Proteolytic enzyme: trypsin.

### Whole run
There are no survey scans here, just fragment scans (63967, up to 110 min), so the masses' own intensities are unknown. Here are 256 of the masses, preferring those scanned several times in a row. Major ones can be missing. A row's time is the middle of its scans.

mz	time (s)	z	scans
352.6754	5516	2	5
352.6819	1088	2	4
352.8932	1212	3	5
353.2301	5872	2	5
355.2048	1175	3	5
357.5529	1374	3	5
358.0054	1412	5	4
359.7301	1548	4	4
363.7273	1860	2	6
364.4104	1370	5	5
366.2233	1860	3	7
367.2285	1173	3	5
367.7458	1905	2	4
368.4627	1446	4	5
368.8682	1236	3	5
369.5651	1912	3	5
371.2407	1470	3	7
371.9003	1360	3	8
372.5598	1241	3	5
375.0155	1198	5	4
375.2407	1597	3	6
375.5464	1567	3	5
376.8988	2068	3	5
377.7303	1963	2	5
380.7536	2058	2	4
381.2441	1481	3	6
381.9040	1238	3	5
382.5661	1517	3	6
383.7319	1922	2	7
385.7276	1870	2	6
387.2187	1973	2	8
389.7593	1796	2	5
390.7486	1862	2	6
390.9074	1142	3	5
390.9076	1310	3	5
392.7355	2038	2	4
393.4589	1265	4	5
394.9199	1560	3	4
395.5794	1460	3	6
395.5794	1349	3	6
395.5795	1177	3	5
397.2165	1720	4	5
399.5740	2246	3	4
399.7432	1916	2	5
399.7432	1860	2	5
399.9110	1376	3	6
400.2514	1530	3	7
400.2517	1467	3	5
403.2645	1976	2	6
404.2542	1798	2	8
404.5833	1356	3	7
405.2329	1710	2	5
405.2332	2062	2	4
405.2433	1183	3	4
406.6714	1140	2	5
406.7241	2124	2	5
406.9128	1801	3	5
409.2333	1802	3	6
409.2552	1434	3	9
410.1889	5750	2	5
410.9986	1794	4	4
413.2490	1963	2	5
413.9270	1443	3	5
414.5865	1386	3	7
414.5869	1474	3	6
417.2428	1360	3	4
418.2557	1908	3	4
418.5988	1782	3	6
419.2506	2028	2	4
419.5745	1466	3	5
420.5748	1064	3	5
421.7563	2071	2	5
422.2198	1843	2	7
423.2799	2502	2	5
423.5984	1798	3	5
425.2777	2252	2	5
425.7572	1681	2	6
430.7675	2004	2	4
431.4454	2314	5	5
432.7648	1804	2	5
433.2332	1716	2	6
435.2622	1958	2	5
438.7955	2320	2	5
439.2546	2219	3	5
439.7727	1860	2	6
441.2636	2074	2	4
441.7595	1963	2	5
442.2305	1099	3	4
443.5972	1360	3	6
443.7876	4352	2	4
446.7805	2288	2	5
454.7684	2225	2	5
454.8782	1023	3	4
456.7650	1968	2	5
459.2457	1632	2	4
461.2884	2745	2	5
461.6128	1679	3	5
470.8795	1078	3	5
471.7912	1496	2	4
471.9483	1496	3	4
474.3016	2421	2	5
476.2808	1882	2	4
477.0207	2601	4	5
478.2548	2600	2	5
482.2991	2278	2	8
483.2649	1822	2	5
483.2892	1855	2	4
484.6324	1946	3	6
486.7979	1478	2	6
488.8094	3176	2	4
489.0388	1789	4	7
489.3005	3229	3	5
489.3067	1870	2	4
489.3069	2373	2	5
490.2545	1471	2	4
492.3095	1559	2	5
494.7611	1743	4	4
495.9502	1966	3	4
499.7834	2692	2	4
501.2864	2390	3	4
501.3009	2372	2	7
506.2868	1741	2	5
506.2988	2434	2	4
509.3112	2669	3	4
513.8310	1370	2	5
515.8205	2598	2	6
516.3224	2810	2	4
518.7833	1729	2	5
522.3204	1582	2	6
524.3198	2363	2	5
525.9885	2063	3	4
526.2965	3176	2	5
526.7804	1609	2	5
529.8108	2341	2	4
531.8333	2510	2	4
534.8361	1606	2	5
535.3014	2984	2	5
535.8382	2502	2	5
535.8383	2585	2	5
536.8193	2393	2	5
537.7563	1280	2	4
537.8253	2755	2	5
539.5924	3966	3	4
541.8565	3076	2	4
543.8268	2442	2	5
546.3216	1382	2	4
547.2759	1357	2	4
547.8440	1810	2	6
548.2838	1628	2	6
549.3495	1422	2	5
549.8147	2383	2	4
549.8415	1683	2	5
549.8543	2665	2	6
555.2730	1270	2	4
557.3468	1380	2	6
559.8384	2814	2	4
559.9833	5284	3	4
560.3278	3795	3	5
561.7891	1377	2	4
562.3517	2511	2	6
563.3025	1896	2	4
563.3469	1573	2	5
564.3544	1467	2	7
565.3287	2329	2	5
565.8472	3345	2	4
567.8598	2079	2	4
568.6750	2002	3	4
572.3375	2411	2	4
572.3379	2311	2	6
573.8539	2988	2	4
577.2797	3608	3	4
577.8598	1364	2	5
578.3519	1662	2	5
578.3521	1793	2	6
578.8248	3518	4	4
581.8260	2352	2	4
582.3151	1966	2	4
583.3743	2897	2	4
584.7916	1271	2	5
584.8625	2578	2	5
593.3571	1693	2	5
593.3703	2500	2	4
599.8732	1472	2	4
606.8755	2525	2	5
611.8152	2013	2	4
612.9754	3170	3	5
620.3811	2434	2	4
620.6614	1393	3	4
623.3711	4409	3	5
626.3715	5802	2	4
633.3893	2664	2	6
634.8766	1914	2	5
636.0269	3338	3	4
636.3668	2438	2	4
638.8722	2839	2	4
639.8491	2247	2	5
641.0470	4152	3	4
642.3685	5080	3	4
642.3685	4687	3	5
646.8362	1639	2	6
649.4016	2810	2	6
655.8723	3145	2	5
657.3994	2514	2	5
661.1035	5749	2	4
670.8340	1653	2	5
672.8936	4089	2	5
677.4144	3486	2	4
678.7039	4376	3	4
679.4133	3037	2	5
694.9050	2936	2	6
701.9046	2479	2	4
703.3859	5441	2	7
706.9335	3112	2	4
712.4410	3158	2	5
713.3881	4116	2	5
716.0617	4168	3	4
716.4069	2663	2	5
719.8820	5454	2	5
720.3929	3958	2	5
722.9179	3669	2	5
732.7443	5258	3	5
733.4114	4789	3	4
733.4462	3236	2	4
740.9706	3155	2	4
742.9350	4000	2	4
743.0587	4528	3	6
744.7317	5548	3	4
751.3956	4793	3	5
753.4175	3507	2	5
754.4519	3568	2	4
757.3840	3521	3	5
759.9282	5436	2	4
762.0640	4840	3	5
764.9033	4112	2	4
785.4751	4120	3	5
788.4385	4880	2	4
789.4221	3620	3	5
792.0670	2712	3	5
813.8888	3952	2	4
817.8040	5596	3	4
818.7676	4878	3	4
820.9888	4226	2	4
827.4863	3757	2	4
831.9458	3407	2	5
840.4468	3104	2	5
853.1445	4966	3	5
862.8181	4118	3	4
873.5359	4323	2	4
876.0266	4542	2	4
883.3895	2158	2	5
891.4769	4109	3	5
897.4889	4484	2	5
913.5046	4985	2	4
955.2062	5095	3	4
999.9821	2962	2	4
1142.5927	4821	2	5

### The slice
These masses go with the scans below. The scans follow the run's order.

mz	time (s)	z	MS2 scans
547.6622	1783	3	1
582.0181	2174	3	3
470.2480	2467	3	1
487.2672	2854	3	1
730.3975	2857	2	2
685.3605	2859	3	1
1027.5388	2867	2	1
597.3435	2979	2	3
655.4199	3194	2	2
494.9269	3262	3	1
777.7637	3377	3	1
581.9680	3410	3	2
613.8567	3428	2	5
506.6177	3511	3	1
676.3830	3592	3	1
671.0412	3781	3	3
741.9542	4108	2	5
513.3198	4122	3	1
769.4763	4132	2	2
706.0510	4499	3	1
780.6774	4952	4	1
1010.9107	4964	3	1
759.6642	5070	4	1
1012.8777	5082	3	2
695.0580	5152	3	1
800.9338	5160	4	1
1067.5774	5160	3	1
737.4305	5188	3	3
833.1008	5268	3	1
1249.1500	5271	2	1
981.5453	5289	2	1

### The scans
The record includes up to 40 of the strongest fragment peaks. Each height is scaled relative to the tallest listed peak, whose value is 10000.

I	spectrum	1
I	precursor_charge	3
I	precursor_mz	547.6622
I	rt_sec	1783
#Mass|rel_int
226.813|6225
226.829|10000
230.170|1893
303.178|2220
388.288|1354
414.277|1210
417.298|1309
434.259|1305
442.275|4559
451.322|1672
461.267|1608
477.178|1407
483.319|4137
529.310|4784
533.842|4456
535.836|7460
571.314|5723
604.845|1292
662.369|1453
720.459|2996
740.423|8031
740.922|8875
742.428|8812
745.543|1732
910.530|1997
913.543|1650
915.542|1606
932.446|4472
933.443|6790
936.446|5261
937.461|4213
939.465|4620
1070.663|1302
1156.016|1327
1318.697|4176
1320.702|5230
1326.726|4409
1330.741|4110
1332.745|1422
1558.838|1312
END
Assignments: 535.84 y7++ | 571.31 b2 | 442.28 b1 | 720.46 y4 | 451.32 y1 | 461.27 b5++ | 1070.66 y7 | 414.28 a1
Ranked matches:
1) (+304.21)-HEPPRPATK(+304.21) (strong)

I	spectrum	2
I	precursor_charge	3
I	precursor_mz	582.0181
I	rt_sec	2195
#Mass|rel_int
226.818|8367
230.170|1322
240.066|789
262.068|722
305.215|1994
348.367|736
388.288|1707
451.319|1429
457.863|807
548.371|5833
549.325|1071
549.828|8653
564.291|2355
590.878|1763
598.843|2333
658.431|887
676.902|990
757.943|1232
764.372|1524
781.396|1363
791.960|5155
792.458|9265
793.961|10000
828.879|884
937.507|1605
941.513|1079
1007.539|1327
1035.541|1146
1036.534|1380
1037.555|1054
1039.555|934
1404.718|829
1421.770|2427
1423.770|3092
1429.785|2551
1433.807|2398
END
Assignments: 548.37 y2 | 564.29 b3 | 598.84 b6++ | 305.22 whole tag | 590.88 y5++ | 764.37 b5 | 451.32 y1 | 676.90 y7++
Ranked matches:
1) (+304.21)-SGDEAK(+304.21)PK(+304.21) (very strong)

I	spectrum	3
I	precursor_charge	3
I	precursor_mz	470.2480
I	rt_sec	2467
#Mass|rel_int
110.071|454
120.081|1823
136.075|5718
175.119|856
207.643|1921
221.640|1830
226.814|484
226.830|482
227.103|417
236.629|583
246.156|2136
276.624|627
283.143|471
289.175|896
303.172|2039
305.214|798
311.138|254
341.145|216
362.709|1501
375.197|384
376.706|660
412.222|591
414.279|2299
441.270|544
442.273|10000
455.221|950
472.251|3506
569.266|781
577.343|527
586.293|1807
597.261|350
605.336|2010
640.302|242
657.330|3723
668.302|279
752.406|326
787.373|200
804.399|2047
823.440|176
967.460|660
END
Assignments: 442.27 b1 | 136.08 Imm-Y | 657.33 y6 | 472.25 y4 | 414.28 a1 | 246.16 y2 | 804.40 y7 | 303.17 b2++ | 605.34 b2 | 221.64 b1++ | 120.08 Imm-F | 586.29 y5 | 455.22 y4-NH3 | 175.12 y1 | 305.21 whole tag | 569.27 y5-NH3 | 967.46 y8 | 376.71 b3++ | 412.22 b4++ | 236.63 y4++ | 577.34 a2 | 283.14 internal YF-CO | 110.07 Imm-H | 227.10 internal PE | 375.20 y3 | 752.41 b3 | 311.14 internal YF | 640.30 y6-NH3 | 341.15 internal NPE | 787.37 y7-NH3 | 823.44 b4
Ranked matches:
1) (+304.21)-HYFANPEAR (very strong)

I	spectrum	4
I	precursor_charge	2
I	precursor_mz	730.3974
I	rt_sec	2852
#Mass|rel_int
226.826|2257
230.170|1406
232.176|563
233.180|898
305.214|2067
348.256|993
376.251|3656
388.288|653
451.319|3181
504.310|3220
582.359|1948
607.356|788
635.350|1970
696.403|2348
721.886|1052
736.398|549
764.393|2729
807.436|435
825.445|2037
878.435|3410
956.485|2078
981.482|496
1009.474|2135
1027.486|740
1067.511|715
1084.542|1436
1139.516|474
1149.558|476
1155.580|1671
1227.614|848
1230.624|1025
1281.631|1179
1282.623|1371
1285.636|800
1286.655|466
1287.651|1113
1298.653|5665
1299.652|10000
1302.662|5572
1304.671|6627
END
Assignments: 376.25 b1 | 878.44 b5 | 504.31 b2 | 451.32 y1 | 764.39 b4 | 696.40 y3 | 1009.47 b6 | 956.49 y5 | 305.21 whole tag | 825.45 y4 | 635.35 b3 | 582.36 y2 | 1084.54 y6 | 721.89 precursor-NH3++ | 348.26 a1 | 607.36 a3 | 1067.51 y6-NH3 | 736.40 a4 | 981.48 a6 | 807.44 y4-H2O
Ranked matches:
1) (+304.21)-AQMENMK(+304.21) (very strong)

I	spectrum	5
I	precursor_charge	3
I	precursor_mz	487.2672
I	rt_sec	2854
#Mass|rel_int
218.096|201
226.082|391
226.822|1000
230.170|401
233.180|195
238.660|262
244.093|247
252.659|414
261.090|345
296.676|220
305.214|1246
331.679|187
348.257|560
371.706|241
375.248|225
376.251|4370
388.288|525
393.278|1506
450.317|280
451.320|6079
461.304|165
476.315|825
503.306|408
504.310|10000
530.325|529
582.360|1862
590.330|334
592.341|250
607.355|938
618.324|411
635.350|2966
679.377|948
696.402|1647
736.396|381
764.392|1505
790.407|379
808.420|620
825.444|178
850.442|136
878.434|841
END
Same neutral mass as scan 4, at another charge and at about the same time. Recurring here: scan 4's b2, b3, b4, b5, y1, y2, y3 and y4.
Assignments: 504.31 b2 | 451.32 y1 | 376.25 b1 | 635.35 b3 | 582.36 y2 | 696.40 y3 | 764.39 b4 | 305.21 whole tag | 679.38 y3-NH3 | 607.36 a3 | 878.43 b5 | 476.32 a2 | 808.42 y4-NH3 | 348.26 a1 | 618.32 b3-NH3 | 226.08 internal EN-H2O | 736.40 a4 | 261.09 internal ME | 244.09 internal EN | 825.44 y4 | 850.44 a5
Ranked matches:
1) (+304.21)-AQMENMK(+304.21) (very strong)

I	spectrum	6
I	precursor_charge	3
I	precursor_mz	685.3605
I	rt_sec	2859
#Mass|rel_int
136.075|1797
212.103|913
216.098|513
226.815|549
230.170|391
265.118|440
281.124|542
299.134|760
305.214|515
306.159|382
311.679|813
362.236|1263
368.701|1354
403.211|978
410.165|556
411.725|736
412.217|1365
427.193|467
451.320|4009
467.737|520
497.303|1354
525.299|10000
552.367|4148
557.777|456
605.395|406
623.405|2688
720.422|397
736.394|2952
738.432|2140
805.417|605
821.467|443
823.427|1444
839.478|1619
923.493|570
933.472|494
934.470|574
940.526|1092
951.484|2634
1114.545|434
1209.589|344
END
Assignments: 525.30 b2 | 552.37 y2 | 451.32 y1 | 736.39 b4 | 623.41 y3 | 951.48 b6 | 738.43 y4 | 136.08 Imm-Y | 839.48 y5 | 823.43 b5 | 497.30 a2 | 362.24 b1 | 940.53 y6 | 212.10 internal PN | 299.13 internal PNS | 805.42 b5-H2O | 934.47 b6-H2O isotope | 923.49 y6-NH3 | 281.12 internal PNS-H2O | 305.21 whole tag | 216.10 internal SQ | 933.47 b6-H2O | 427.19 internal PNSQ | 821.47 y5-H2O | 265.12 internal YT | 1114.55 b7 | 605.40 y3-H2O | 720.42 y4-H2O
Ranked matches:
1) (+304.21)-GYPNSQYTTDATK(+304.21) (very strong)

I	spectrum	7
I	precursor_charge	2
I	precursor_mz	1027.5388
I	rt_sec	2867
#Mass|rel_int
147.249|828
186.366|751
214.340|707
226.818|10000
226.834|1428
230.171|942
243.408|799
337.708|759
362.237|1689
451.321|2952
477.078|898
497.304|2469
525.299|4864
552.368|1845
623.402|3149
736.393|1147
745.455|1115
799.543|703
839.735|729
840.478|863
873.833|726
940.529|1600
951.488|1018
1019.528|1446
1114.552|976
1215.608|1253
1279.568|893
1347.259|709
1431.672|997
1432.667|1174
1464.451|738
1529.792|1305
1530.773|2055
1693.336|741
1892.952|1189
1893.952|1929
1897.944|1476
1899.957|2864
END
The same neutral mass as scan 6, at another charge and at about the same time. Shared peaks include scan 6's b2, b4, b6, b7, y1, y2, y3 and y6.
Assignments: 525.30 b2 | 623.40 y3 | 451.32 y1 | 497.30 a2 | 552.37 y2 | 362.24 b1 | 940.53 y6 | 1529.79 y11 | 1215.61 b8 | 1432.67 b10 isotope | 736.39 b4 | 951.49 b6 | 1431.67 b10 | 1114.55 b7
Ranked matches:
1) (+304.21)-GYPNSQYTTDATK(+304.21) (very strong)

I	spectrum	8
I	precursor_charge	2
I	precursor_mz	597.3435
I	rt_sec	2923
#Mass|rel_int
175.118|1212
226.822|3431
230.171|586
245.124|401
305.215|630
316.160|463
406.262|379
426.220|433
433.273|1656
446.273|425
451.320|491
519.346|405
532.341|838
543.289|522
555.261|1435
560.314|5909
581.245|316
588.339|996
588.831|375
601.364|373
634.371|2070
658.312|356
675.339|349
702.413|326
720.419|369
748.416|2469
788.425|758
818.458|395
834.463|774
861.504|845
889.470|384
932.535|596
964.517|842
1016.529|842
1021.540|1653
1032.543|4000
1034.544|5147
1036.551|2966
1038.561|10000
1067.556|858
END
Assignments: 560.31 y5 | 748.42 b4 | 634.37 b3 | 175.12 y1 | 588.34 precursor-H2O++ | 861.50 b5 | 788.43 y7 | 305.22 whole tag | 932.54 b6 | 543.29 y5-NH3 | 316.16 y3-NH3 | 446.27 y4 | 519.35 b2 | 245.12 y2-NH3 | 406.26 b1 | 588.83 precursor-NH3++ | 720.42 a4 | 658.31 y6-NH3 | 675.34 y6
Ranked matches:
1) (+304.21)-TLDNLASR (very strong)

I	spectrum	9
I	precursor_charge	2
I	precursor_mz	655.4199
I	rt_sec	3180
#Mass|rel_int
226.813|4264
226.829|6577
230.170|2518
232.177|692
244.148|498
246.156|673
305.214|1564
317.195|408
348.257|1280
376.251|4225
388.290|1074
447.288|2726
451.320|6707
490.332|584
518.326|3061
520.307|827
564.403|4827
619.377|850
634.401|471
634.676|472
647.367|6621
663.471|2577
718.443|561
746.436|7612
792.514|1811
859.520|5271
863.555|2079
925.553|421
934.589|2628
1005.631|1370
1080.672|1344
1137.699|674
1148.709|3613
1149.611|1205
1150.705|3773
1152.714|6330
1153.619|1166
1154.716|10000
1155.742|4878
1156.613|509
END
Assignments: 746.44 b5 | 451.32 y1 | 647.37 b4 | 859.52 b6 | 564.40 y2 | 376.25 b1 | 518.33 b3 | 447.29 b2 | 934.59 y6 | 663.47 y3 | 863.56 y5 | 792.51 y4 | 305.21 whole tag | 348.26 a1 | 619.38 a4 | 490.33 a3 | 718.44 a5
Ranked matches:
1) (+304.21)-AAAEVIK(+304.21) (strong)

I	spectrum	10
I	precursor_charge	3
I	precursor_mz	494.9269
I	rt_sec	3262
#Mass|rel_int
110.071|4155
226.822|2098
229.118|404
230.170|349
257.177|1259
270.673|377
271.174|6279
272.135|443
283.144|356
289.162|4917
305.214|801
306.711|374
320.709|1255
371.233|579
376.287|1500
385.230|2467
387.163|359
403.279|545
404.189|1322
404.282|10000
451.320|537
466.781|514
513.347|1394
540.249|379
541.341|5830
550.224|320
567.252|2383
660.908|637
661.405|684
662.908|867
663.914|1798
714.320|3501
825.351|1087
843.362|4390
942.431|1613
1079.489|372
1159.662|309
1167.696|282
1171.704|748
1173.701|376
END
Assignments: 404.28 b1 | 271.17 b2++ | 541.34 b2 | 289.16 y3 | 843.36 y7 | 110.07 Imm-H | 714.32 y6 | 385.23 b4++ | 567.25 y5 | 942.43 y8 | 376.29 a1 | 513.35 a2 | 404.19 y4 | 320.71 b3++ | 825.35 y7-H2O | 305.21 whole tag | 272.14 y3-NH3 | 229.12 internal VE | 540.25 y9++ | 1079.49 y9 | 387.16 y4-NH3 | 550.22 y5-NH3
Ranked matches:
1) (+304.21)-VHVEFYDGGR (very strong)

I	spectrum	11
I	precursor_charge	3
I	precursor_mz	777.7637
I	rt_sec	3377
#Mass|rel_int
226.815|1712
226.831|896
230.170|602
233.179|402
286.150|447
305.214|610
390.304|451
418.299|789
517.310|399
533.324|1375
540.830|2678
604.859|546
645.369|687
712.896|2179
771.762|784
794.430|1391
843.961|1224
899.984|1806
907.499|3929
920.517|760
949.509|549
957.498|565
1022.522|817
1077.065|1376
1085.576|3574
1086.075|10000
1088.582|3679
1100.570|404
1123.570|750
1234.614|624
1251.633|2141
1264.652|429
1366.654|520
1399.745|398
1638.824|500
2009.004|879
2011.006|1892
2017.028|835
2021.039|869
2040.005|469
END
Assignments: 907.50 y7 | 540.83 b4++ | 712.90 b7++ | 1251.63 y10 | 899.98 y12++ | 794.43 b8++ | 533.32 b2 | 843.96 b9++ | 1022.52 y8 | 418.30 b1 | 771.76 precursor-H2O+++ | 1123.57 y9 | 645.37 y5 | 1234.61 y10-NH3 | 305.21 whole tag | 957.50 y13++ | 949.51 b11-H2O++ | 604.86 b5++ | 1366.65 y11 | 390.30 a1 | 286.15 y2-NH3 | 517.31 y4
Ranked matches:
1) (+304.21)-LDK(+304.21)DQTDYVQTIQR (very strong)

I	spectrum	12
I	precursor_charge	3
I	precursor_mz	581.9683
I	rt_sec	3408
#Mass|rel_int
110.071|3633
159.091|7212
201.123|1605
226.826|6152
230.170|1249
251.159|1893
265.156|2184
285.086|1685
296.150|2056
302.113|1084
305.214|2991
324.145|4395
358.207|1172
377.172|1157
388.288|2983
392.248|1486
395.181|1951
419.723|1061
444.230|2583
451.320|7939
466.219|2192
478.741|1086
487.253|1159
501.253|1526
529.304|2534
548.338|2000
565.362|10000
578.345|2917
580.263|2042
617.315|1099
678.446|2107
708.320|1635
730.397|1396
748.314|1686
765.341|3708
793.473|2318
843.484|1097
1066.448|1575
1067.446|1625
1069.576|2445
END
Assignments: 565.36 y2 | 451.32 y1 | 159.09 Imm-W | 324.15 b2 | 765.34 b7 | 110.07 Imm-H | 305.21 whole tag | 793.47 y4 | 466.22 b4 | 678.45 y3 | 296.15 a2 | 580.26 b5 | 548.34 y2-NH3 | 395.18 b3 | 748.31 b7-NH3 | 708.32 b6 | 1067.45 b9 isotope | 1066.45 b9 | 377.17 b3-H2O | 302.11 internal WD
Ranked matches:
1) HWAANQGWDLNK(+304.21) (very strong)

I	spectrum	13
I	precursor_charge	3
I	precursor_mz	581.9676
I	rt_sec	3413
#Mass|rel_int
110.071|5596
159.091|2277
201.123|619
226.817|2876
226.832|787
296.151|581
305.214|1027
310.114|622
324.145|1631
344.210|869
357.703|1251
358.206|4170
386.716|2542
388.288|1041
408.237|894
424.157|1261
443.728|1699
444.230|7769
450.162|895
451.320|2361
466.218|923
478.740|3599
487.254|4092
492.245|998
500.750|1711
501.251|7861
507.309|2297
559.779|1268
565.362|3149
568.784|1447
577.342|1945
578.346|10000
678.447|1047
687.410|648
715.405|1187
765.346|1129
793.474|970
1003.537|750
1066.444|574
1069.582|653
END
Same precursor as scan 12 and at about the same time. Recurring here: that scan's b2, b4, b7, b9, y1, y2, y3 and y4.
Assignments: 110.07 Imm-H | 565.36 y2 | 451.32 y1 | 159.09 Imm-W | 324.15 b2 | 765.35 b7 | 678.45 y3 | 305.21 whole tag | 793.47 y4 | 466.22 b4 | 296.15 a2 | 1066.44 b9
Ranked matches:
1) HWAANQGWDLNK(+304.21) (very strong)

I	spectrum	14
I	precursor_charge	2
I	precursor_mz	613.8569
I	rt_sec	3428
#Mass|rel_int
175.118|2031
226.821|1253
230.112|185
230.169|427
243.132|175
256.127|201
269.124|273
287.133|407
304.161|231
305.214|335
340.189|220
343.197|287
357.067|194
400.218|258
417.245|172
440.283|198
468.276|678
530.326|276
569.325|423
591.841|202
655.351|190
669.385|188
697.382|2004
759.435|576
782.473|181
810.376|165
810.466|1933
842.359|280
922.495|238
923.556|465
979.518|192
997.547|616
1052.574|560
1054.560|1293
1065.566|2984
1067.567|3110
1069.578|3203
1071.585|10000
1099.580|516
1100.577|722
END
Assignments: 175.12 y1 | 697.38 b3 | 810.47 b4 | 468.28 b1 | 759.44 y6 | 923.56 b5 | 569.33 b2 | 287.13 y2-NH3 | 305.21 whole tag | 343.20 internal TQL | 530.33 y4 | 400.22 y3-NH3 | 304.16 y2 | 440.28 a1 | 669.39 a3 | 782.47 a4 | 417.25 y3
Ranked matches:
1) (+304.21)-YTQLIER (moderate)
2) (+304.21)-YTQIIER (very weak)

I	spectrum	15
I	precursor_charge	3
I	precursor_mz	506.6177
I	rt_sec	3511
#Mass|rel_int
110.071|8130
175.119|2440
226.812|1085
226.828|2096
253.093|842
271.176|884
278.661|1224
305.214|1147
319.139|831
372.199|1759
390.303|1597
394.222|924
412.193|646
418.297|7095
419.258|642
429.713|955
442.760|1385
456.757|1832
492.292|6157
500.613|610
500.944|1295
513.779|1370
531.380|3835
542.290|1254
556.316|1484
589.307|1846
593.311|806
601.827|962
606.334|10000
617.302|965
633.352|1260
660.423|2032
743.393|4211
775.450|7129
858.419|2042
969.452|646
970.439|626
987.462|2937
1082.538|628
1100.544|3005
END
Assignments: 606.33 y5 | 110.07 Imm-H | 775.45 b4 | 418.30 b1 | 492.29 y4 | 743.39 y6 | 531.38 b2 | 1100.54 y9 | 987.46 y8 | 175.12 y1 | 858.42 y7 | 660.42 b3 | 589.31 y5-NH3 | 456.76 b5++ | 372.20 y6++ | 390.30 a1 | 513.78 b6++ | 500.94 precursor-NH3+++ | 542.29 b7++ | 305.21 whole tag | 429.71 y7++ | 271.18 y2-NH3 | 253.09 internal DH | 319.14 internal NGF | 969.45 y8-H2O | 1082.54 y9-H2O | 970.44 y8-NH3 | 500.61 precursor-H2O+++
Ranked matches:
1) (+304.21)-IIEDHNGFIR (very strong)

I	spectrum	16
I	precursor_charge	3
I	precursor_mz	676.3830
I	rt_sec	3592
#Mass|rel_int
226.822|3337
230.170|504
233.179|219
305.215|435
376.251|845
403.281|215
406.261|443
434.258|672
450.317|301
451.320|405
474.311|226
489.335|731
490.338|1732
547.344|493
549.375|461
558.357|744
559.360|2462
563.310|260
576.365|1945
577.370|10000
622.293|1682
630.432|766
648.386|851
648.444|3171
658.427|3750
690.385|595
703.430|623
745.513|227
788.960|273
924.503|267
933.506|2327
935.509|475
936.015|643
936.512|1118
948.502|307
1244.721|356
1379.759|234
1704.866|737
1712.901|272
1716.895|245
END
Assignments: 622.29 y5 | 648.39 b3 | 703.43 b7++ | 690.39 y9++ | 406.26 b1 | 305.22 whole tag | 788.96 b9++ | 1379.76 y9
Ranked matches:
1) (+304.21)-TIEPK(+304.21)LDGNFER (weak)

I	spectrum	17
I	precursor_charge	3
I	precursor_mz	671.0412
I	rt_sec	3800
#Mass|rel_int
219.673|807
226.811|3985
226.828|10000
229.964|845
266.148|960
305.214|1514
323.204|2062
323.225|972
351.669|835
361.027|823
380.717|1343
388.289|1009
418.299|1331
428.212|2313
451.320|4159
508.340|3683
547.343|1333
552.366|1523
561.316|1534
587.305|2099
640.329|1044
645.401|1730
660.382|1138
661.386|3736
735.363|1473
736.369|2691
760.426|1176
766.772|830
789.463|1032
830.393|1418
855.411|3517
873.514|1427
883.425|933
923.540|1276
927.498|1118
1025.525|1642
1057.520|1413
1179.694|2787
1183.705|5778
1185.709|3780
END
Assignments: 451.32 y1 | 508.34 y2 | 855.41 b6 | 323.20 y3++ | 645.40 y3 | 1025.53 b8 | 305.21 whole tag | 873.51 y5 | 380.72 y4++ | 760.43 y4 | 640.33 b3
Ranked matches:
1) (+304.21)-GYDSAGVAILDHGK(+304.21) (very strong)
Probable co-eluting peptide: (+304.21)-GEAVPVVNLQDHGFAR, 3+, precursor 671.70. Ions: 587.31 y5 | 661.39 b4 | 830.39 y7 | 1057.52 y9 | 1183.71 b9

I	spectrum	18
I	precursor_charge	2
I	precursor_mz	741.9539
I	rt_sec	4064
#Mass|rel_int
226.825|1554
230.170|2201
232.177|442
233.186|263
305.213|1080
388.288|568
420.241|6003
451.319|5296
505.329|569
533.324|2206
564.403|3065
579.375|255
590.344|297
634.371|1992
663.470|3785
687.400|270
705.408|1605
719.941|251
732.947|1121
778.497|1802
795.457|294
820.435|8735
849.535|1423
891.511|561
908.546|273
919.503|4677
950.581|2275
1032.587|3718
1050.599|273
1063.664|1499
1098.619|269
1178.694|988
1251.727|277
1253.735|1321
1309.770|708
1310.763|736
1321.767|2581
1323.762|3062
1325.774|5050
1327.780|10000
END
Assignments: 820.44 b5 | 420.24 b1 | 451.32 y1 | 919.50 b6 | 663.47 y3 | 1032.59 b7 | 564.40 y2 | 950.58 y6 | 533.32 b2 | 634.37 b3 | 778.50 y4 | 705.41 b4 | 1063.66 y7 | 849.54 y5 | 732.95 precursor-H2O++ | 305.21 whole tag | 505.33 a2 | 891.51 a6 | 687.40 b4-H2O
Ranked matches:
1) (+304.21)-DITADVLK(+304.21) (very strong)

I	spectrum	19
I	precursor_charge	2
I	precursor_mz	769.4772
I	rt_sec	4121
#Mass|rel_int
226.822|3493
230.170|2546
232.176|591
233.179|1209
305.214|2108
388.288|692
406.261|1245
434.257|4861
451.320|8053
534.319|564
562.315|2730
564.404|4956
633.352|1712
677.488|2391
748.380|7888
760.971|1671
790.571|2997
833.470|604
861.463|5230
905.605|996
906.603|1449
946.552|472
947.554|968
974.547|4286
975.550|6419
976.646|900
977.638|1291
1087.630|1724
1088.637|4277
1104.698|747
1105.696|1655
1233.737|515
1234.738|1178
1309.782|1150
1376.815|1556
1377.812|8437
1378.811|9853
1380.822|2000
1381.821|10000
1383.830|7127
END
Assignments: 451.32 y1 | 748.38 b4 | 861.46 b5 | 564.40 y2 | 434.26 b1 | 974.55 b6 | 790.57 y4 | 562.32 b2 | 677.49 y3 | 305.21 whole tag | 1087.63 b7 | 633.35 b3 | 406.26 a1 | 905.61 y5 | 1104.70 y7 | 833.47 a5 | 534.32 a2 | 946.55 a6
Ranked matches:
1) (+304.21)-EQADLLLK(+304.21) (very strong)

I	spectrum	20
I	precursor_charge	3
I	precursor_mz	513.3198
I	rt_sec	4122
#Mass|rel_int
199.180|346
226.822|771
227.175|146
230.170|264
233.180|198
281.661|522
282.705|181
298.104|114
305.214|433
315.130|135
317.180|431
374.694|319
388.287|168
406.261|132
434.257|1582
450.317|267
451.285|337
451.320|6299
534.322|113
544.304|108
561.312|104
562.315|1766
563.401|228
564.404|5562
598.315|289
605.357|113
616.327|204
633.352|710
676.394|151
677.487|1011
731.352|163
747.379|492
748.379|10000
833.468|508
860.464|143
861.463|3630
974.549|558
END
Same neutral mass as scan 19, in a different charge state and at about the same time. Recurring here: that scan's b2, b3, b4, b5, b6, y1, y2 and y3.
Assignments: 748.38 b4 | 451.32 y1 | 564.40 y2 | 861.46 b5 | 562.32 b2 | 434.26 b1 | 677.49 y3 | 633.35 b3 | 974.55 b6 | 833.47 a5 | 305.21 whole tag | 199.18 internal LL-CO | 616.33 b3-NH3 | 282.71 y2++ | 731.35 b4-NH3 | 227.18 internal LL | 315.13 internal QAD | 406.26 a1 | 534.32 a2 | 605.36 a3 | 544.30 b2-H2O
Ranked matches:
1) (+304.21)-EQADLLLK(+304.21) (very strong)

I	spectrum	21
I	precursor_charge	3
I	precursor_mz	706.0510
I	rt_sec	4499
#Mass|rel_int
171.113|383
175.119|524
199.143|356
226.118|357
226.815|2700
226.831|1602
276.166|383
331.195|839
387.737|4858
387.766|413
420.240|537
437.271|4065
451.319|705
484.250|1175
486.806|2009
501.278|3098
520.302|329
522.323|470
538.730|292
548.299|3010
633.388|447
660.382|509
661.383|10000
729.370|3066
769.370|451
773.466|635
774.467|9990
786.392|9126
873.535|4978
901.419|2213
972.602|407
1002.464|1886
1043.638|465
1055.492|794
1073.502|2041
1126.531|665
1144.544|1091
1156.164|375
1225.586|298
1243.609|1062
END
Assignments: 661.38 b4 | 774.47 b5 | 786.39 y7 | 873.54 b6 | 501.28 y4 | 729.37 y6 | 548.30 b3 | 901.42 y8 | 1073.50 y10 | 1002.46 y9 | 484.25 y4-NH3 | 1144.54 y11 | 1243.61 y12 | 1055.49 y10-H2O | 1126.53 y11-H2O | 420.24 b1 | 175.12 y1 | 1043.64 b8 | 769.37 y7-NH3 | 633.39 a4 | 972.60 b7 | 171.11 internal VA | 276.17 y2 | 226.12 internal PQ | 199.14 internal VV | 520.30 a3
Ranked matches:
1) (+304.21)-DGAILVVAATDGPMPQTR (very strong)

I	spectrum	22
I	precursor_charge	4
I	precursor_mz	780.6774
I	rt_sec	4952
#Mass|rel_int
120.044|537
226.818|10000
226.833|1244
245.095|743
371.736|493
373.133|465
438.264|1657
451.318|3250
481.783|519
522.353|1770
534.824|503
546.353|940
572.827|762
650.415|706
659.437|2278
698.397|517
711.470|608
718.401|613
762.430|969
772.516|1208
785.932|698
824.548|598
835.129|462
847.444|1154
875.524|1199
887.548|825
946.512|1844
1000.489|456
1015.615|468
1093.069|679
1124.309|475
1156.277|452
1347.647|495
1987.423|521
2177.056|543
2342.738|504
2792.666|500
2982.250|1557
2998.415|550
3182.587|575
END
Assignments: 451.32 y1 | 659.44 b3 | 522.35 y2 | 438.26 y5++ | 772.52 b4 | 875.52 y5 | 546.35 b2 | 887.55 b5 | 650.42 y3 | 481.78 y6++ | 1015.62 b6 | 373.13 internal DQE
Ranked matches:
1) (+304.21)-QLLLDQEQINADEVIMSPQQAK(+304.21) (strong)
Probable co-eluting peptide: (+304.21)-ELGNEVPTEPM(+15.99)IFLK(+304.21), 3+, precursor 781.10. Ions: 711.47 y3 | 718.40 b4 | 824.55 y4 | 847.44 b5 | 946.51 b6

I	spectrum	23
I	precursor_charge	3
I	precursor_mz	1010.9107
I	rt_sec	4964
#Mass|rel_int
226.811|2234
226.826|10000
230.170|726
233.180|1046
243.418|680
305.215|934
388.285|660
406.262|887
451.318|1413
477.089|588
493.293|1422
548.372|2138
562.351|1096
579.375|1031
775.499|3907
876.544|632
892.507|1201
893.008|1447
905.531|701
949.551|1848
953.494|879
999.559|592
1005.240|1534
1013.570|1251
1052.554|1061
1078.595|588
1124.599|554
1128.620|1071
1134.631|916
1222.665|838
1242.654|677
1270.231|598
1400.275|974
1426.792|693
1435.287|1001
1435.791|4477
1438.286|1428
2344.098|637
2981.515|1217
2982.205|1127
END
Assignments: 775.50 y4 | 1005.24 precursor-NH3+++ | 893.01 b11++ isotope | 493.29 b2 | 451.32 y1 | 1013.57 b13++ | 892.51 b11++ | 562.35 a3 | 1128.62 b15++ | 1052.55 b7 | 579.38 y2 | 305.22 whole tag | 1134.63 y7 | 406.26 b1 | 953.49 b6 | 1222.67 b9 | 876.54 y5
Ranked matches:
1) (+304.21)-TSPSFEVAVEK(+304.21)IEETPVQK(+304.21) (very strong)

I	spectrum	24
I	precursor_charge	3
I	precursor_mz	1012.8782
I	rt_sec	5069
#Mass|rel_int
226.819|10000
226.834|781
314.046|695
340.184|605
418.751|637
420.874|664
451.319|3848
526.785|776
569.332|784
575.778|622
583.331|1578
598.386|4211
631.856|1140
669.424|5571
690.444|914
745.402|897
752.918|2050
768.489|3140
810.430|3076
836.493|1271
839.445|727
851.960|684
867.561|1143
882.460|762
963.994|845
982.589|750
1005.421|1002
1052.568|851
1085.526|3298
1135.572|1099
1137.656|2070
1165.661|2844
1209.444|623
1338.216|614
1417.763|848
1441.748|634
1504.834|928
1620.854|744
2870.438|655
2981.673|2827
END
Assignments: 669.42 y3 | 598.39 y2 | 451.32 y1 | 1085.53 b16++ | 768.49 y4 | 810.43 b11++ | 1165.66 b7 | 1137.66 a7 | 752.92 b10++ | 583.33 b7++ | 836.49 b4 | 867.56 y5 | 631.86 b8++ | 1504.83 b10 | 1052.57 b6 | 1417.76 y10 | 963.99 b14++ | 526.79 b6++ | 882.46 b13++ | 982.59 y6 | 418.75 b4++ | 340.18 internal PLE
Ranked matches:
1) (+304.21)-RFLDESLPLEN(+0.98)GSYQDVVAFK(+304.21) (very strong)

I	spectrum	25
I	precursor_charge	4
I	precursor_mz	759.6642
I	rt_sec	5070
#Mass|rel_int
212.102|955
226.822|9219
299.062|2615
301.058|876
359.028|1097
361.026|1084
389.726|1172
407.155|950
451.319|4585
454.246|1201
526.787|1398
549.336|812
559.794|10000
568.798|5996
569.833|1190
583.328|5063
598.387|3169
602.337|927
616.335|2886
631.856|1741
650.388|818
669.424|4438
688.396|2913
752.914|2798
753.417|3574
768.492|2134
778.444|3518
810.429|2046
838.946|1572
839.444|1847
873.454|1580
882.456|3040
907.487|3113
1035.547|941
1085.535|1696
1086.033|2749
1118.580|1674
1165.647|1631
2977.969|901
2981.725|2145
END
Relative to scan 24, the neutral mass is about 0.99 Da lighter. The peaks in common include that scan's b7, b7++, b8++, b10++, y1, y2, y3 and y4.
Assignments: 583.33 b7++ | 451.32 y1 | 669.42 y3 | 753.42 b10++ isotope | 598.39 y2 | 688.40 b9++ | 752.91 b10++ | 768.49 y4 | 631.86 b8++ | 1165.65 b7 | 873.45 b13-NH3++ | 526.79 b6++ | 407.16 internal YQD | 1035.55 b6-NH3
Ranked matches:
1) (+304.21)-RFLDESLPLENGSYQDVVAFK(+304.21) (strong)

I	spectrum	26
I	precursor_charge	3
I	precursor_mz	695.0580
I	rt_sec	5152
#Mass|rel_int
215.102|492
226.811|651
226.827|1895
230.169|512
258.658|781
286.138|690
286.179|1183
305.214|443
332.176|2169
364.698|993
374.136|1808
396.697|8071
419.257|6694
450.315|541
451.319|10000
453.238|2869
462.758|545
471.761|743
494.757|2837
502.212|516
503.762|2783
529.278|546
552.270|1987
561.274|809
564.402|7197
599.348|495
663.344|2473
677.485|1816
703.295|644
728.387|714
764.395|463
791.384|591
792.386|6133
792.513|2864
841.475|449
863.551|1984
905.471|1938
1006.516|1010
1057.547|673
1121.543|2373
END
Assignments: 451.32 y1 | 564.40 y2 | 419.26 b1 | 792.39 b4 | 792.51 y4 | 663.34 b3 | 1121.54 b7 | 863.55 y5 | 905.47 b5 | 677.49 y3 | 374.14 internal PM(+15.99)E | 1006.52 b6 | 728.39 b4-CH4SO | 286.14 internal DVA | 1057.55 b7-CH4SO | 703.30 internal PM(+15.99)ELTD | 599.35 b3-CH4SO | 215.10 internal DV | 764.40 a4 | 841.48 b5-CH4SO | 305.21 whole tag
Ranked matches:
1) (+304.21)-NPM(+15.99)ELTDVADLLK(+304.21) (very strong)

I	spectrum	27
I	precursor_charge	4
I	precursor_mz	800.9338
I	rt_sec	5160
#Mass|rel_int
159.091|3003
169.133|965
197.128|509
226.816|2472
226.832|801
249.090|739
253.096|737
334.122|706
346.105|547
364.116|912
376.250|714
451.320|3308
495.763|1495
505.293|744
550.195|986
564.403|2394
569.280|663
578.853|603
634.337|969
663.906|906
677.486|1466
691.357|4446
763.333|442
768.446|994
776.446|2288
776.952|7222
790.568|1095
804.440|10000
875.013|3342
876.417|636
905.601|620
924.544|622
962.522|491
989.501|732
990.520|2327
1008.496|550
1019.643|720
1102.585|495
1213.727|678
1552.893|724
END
Assignments: 804.44 b5 | 776.95 y11++ | 691.36 b4 | 875.01 y13++ | 451.32 y1 | 159.09 Imm-W | 564.40 y2 | 990.52 b6 | 776.45 a5 | 677.49 y3 | 790.57 y4 | 768.45 y11-NH3++ | 550.20 internal WM(+15.99)TD | 634.34 b3 | 169.13 internal VP-CO | 364.12 internal M(+15.99)TD | 663.91 y9++ | 505.29 b2 | 249.09 internal M(+15.99)T | 1552.89 y11 | 1019.64 y6 | 376.25 b1 | 334.12 internal WM(+15.99) | 1213.73 y8 | 924.54 y14++ | 905.60 y5 | 578.85 y7++ | 346.11 internal M(+15.99)TD-H2O | 197.13 internal VP | 962.52 a6
Ranked matches:
1) (+304.21)-AEEGIWM(+15.99)TDVPVPELGHNDLLIK(+304.21) (very strong)

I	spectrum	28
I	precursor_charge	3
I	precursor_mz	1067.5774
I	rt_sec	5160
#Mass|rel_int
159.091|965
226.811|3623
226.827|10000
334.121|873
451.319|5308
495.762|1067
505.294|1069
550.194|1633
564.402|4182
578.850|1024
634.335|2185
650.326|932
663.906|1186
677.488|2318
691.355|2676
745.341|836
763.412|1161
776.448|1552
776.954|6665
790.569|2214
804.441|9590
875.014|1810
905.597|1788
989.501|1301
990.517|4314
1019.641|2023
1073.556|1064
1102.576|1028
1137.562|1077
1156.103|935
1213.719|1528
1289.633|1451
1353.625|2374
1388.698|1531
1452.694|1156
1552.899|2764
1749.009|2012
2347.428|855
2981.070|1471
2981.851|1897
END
Same neutral mass as scan 27, in a different charge state and at about the same time. Recurring here: that scan's y5, y6, y7++, y8, y9++, y11, y11++ and y13++.
Assignments: 804.44 b5 | 776.95 y11++ | 451.32 y1 | 990.52 b6 | 564.40 y2 | 1552.90 y11 | 691.36 b4 | 1353.63 b9 | 677.49 y3 | 790.57 y4 | 634.34 b3 | 1019.64 y6 | 1749.01 y13 | 875.01 y13++ | 905.60 y5 | 550.19 internal WM(+15.99)TD | 776.45 a5 | 1388.70 b10-CH4SO | 1213.72 y8 | 1289.63 b9-CH4SO | 663.91 y9++ | 1452.69 b10 | 1137.56 b7 | 505.29 b2 | 1073.56 b7-CH4SO | 578.85 y7++ | 159.09 Imm-W | 334.12 internal WM(+15.99)
Ranked matches:
1) (+304.21)-AEEGIWM(+15.99)TDVPVPELGHNDLLIK(+304.21) (very strong)

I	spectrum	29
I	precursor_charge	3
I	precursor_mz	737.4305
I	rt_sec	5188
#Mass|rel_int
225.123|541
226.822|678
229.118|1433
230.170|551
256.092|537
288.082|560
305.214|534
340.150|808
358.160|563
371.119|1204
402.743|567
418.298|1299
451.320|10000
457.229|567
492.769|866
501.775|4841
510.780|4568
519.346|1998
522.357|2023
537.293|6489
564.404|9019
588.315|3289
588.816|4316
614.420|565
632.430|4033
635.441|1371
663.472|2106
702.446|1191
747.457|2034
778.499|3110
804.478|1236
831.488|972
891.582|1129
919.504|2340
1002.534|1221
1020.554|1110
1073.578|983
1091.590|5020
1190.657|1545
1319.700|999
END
Assignments: 451.32 y1 | 564.40 y2 | 1091.59 b8 | 632.43 b3 | 778.50 y4 | 919.50 b6 | 663.47 y3 | 747.46 b4 | 519.35 b2 | 1190.66 b9 | 229.12 internal LN(+0.98) | 418.30 b1 | 804.48 b5 | 1002.53 b7-H2O | 891.58 y5 | 1020.55 b7 | 1319.70 b10 | 1073.58 b8-H2O | 340.15 internal ELD-H2O | 457.23 internal VELD | 614.42 b3-H2O | 358.16 internal ELD | 288.08 internal N(+0.98)GD | 305.21 whole tag
Ranked matches:
1) (+304.21)-LTLN(+0.98)GDTAVELDVLK(+304.21) (very strong)

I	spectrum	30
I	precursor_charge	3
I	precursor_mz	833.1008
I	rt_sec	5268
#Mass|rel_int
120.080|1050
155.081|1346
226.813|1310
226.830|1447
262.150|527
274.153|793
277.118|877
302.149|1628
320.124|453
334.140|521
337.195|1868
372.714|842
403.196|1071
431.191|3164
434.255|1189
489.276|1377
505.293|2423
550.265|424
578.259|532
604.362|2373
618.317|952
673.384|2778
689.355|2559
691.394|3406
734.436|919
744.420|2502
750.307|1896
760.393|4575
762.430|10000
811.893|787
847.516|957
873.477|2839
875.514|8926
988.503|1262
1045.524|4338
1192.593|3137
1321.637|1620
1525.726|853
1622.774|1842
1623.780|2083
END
Assignments: 762.43 b5 | 875.51 b6 | 760.39 y7 | 1045.52 y10 | 691.39 b4 | 431.19 internal PGFE | 1192.59 y11 | 873.48 y8 | 673.38 b4-H2O | 689.36 y6 | 744.42 b5-H2O | 505.29 b2 | 604.36 b3 | 1623.78 y15 isotope | 1622.77 y15 | 302.15 internal PGF | 1321.64 y12 | 489.28 y4 | 155.08 internal PG | 988.50 y9 | 434.26 b1 | 120.08 Imm-F | 847.52 a6 | 618.32 y5 | 734.44 a5 | 277.12 internal FE | 1525.73 y14 | 811.89 y15++ | 578.26 internal PGFEF | 262.15 y2 | 334.14 internal GFE | 320.12 internal FGD
Ranked matches:
1) (+304.21)-EAVSALPGFEFGDIAAENLSR (very strong)

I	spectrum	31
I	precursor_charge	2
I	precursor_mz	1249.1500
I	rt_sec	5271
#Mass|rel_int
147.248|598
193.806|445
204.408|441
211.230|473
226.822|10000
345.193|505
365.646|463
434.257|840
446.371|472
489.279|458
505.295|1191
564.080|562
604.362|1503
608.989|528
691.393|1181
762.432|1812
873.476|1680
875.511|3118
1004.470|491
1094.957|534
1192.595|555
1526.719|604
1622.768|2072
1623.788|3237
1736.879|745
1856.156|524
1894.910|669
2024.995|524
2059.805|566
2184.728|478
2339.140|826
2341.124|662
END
The same neutral mass as scan 30, in a different charge state and at about the same time. Recurring here: that scan's b3, b4, b5, b6, y4, y8, y11 and y15.
Assignments: 875.51 b6 | 1622.77 y15 | 762.43 b5 | 873.48 y8 | 604.36 b3 | 505.30 b2 | 691.39 b4 | 434.26 b1 | 1192.60 y11 | 489.28 y4
Ranked matches:
1) (+304.21)-EAVSALPGFEFGDIAAENLSR (strong)

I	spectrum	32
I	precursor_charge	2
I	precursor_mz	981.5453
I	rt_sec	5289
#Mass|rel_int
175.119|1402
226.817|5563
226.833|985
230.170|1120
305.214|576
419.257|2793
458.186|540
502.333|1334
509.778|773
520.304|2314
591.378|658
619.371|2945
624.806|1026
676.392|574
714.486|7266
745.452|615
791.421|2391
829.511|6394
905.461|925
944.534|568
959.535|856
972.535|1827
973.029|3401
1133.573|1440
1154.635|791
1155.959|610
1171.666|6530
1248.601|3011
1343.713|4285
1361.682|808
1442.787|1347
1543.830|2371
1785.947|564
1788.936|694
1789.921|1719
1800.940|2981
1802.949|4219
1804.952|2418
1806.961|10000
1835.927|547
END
Assignments: 714.49 y6 | 1171.67 y10 | 829.51 y7 | 1343.71 y12 | 973.03 precursor-NH3++ | 1248.60 b9 | 619.37 b3 | 419.26 b1 | 791.42 b5 | 1543.83 y14 | 520.30 b2 | 972.54 precursor-H2O++ | 1133.57 b8 | 175.12 y1 | 1442.79 y13 | 502.33 y4 | 905.46 b6 | 1361.68 b10 | 1154.64 y10-NH3 | 591.38 a3 | 305.21 whole tag | 676.39 b4 | 944.53 y8 | 458.19 internal DNLD
Ranked matches:
1) (+304.21)-NTVGDNLDDLVTILR (very strong)

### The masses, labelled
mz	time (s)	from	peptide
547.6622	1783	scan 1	(+304.21)-HEPPRPATK(+304.21)
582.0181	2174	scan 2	(+304.21)-SGDEAK(+304.21)PK(+304.21)
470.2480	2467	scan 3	(+304.21)-HYFANPEAR
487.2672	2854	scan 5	(+304.21)-AQMENMK(+304.21)
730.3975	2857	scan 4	(+304.21)-AQMENMK(+304.21)
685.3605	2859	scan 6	(+304.21)-GYPNSQYTTDATK(+304.21)
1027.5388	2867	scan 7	(+304.21)-GYPNSQYTTDATK(+304.21)
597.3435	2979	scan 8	(+304.21)-TLDNLASR
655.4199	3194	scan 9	(+304.21)-AAAEVIK(+304.21)
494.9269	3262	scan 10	(+304.21)-VHVEFYDGGR
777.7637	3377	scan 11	(+304.21)-LDK(+304.21)DQTDYVQTIQR
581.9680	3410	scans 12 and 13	HWAANQGWDLNK(+304.21)
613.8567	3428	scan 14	(+304.21)-YTQLIER (I or L uncertain)
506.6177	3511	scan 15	(+304.21)-IIEDHNGFIR
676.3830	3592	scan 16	(+304.21)-TIEPK(+304.21)LDGNFER (only a guess)
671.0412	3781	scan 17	(+304.21)-GYDSAGVAILDHGK(+304.21)
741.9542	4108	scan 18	(+304.21)-DITADVLK(+304.21)
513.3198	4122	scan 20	(+304.21)-EQADLLLK(+304.21)
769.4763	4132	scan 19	(+304.21)-EQADLLLK(+304.21)
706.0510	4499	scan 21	(+304.21)-DGAILVVAATDGPMPQTR
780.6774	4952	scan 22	(+304.21)-QLLLDQEQINADEVIMSPQQAK(+304.21)
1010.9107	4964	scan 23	(+304.21)-TSPSFEVAVEK(+304.21)IEETPVQK(+304.21)
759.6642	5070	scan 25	(+304.21)-RFLDESLPLENGSYQDVVAFK(+304.21)
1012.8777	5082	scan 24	(+304.21)-RFLDESLPLEN(+0.98)GSYQDVVAFK(+304.21)
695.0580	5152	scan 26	(+304.21)-NPM(+15.99)ELTDVADLLK(+304.21)
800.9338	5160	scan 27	(+304.21)-AEEGIWM(+15.99)TDVPVPELGHNDLLIK(+304.21)
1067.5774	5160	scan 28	(+304.21)-AEEGIWM(+15.99)TDVPVPELGHNDLLIK(+304.21)
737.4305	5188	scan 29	(+304.21)-LTLN(+0.98)GDTAVELDVLK(+304.21)
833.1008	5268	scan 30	(+304.21)-EAVSALPGFEFGDIAAENLSR
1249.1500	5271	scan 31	(+304.21)-EAVSALPGFEFGDIAAENLSR
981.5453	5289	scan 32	(+304.21)-NTVGDNLDDLVTILR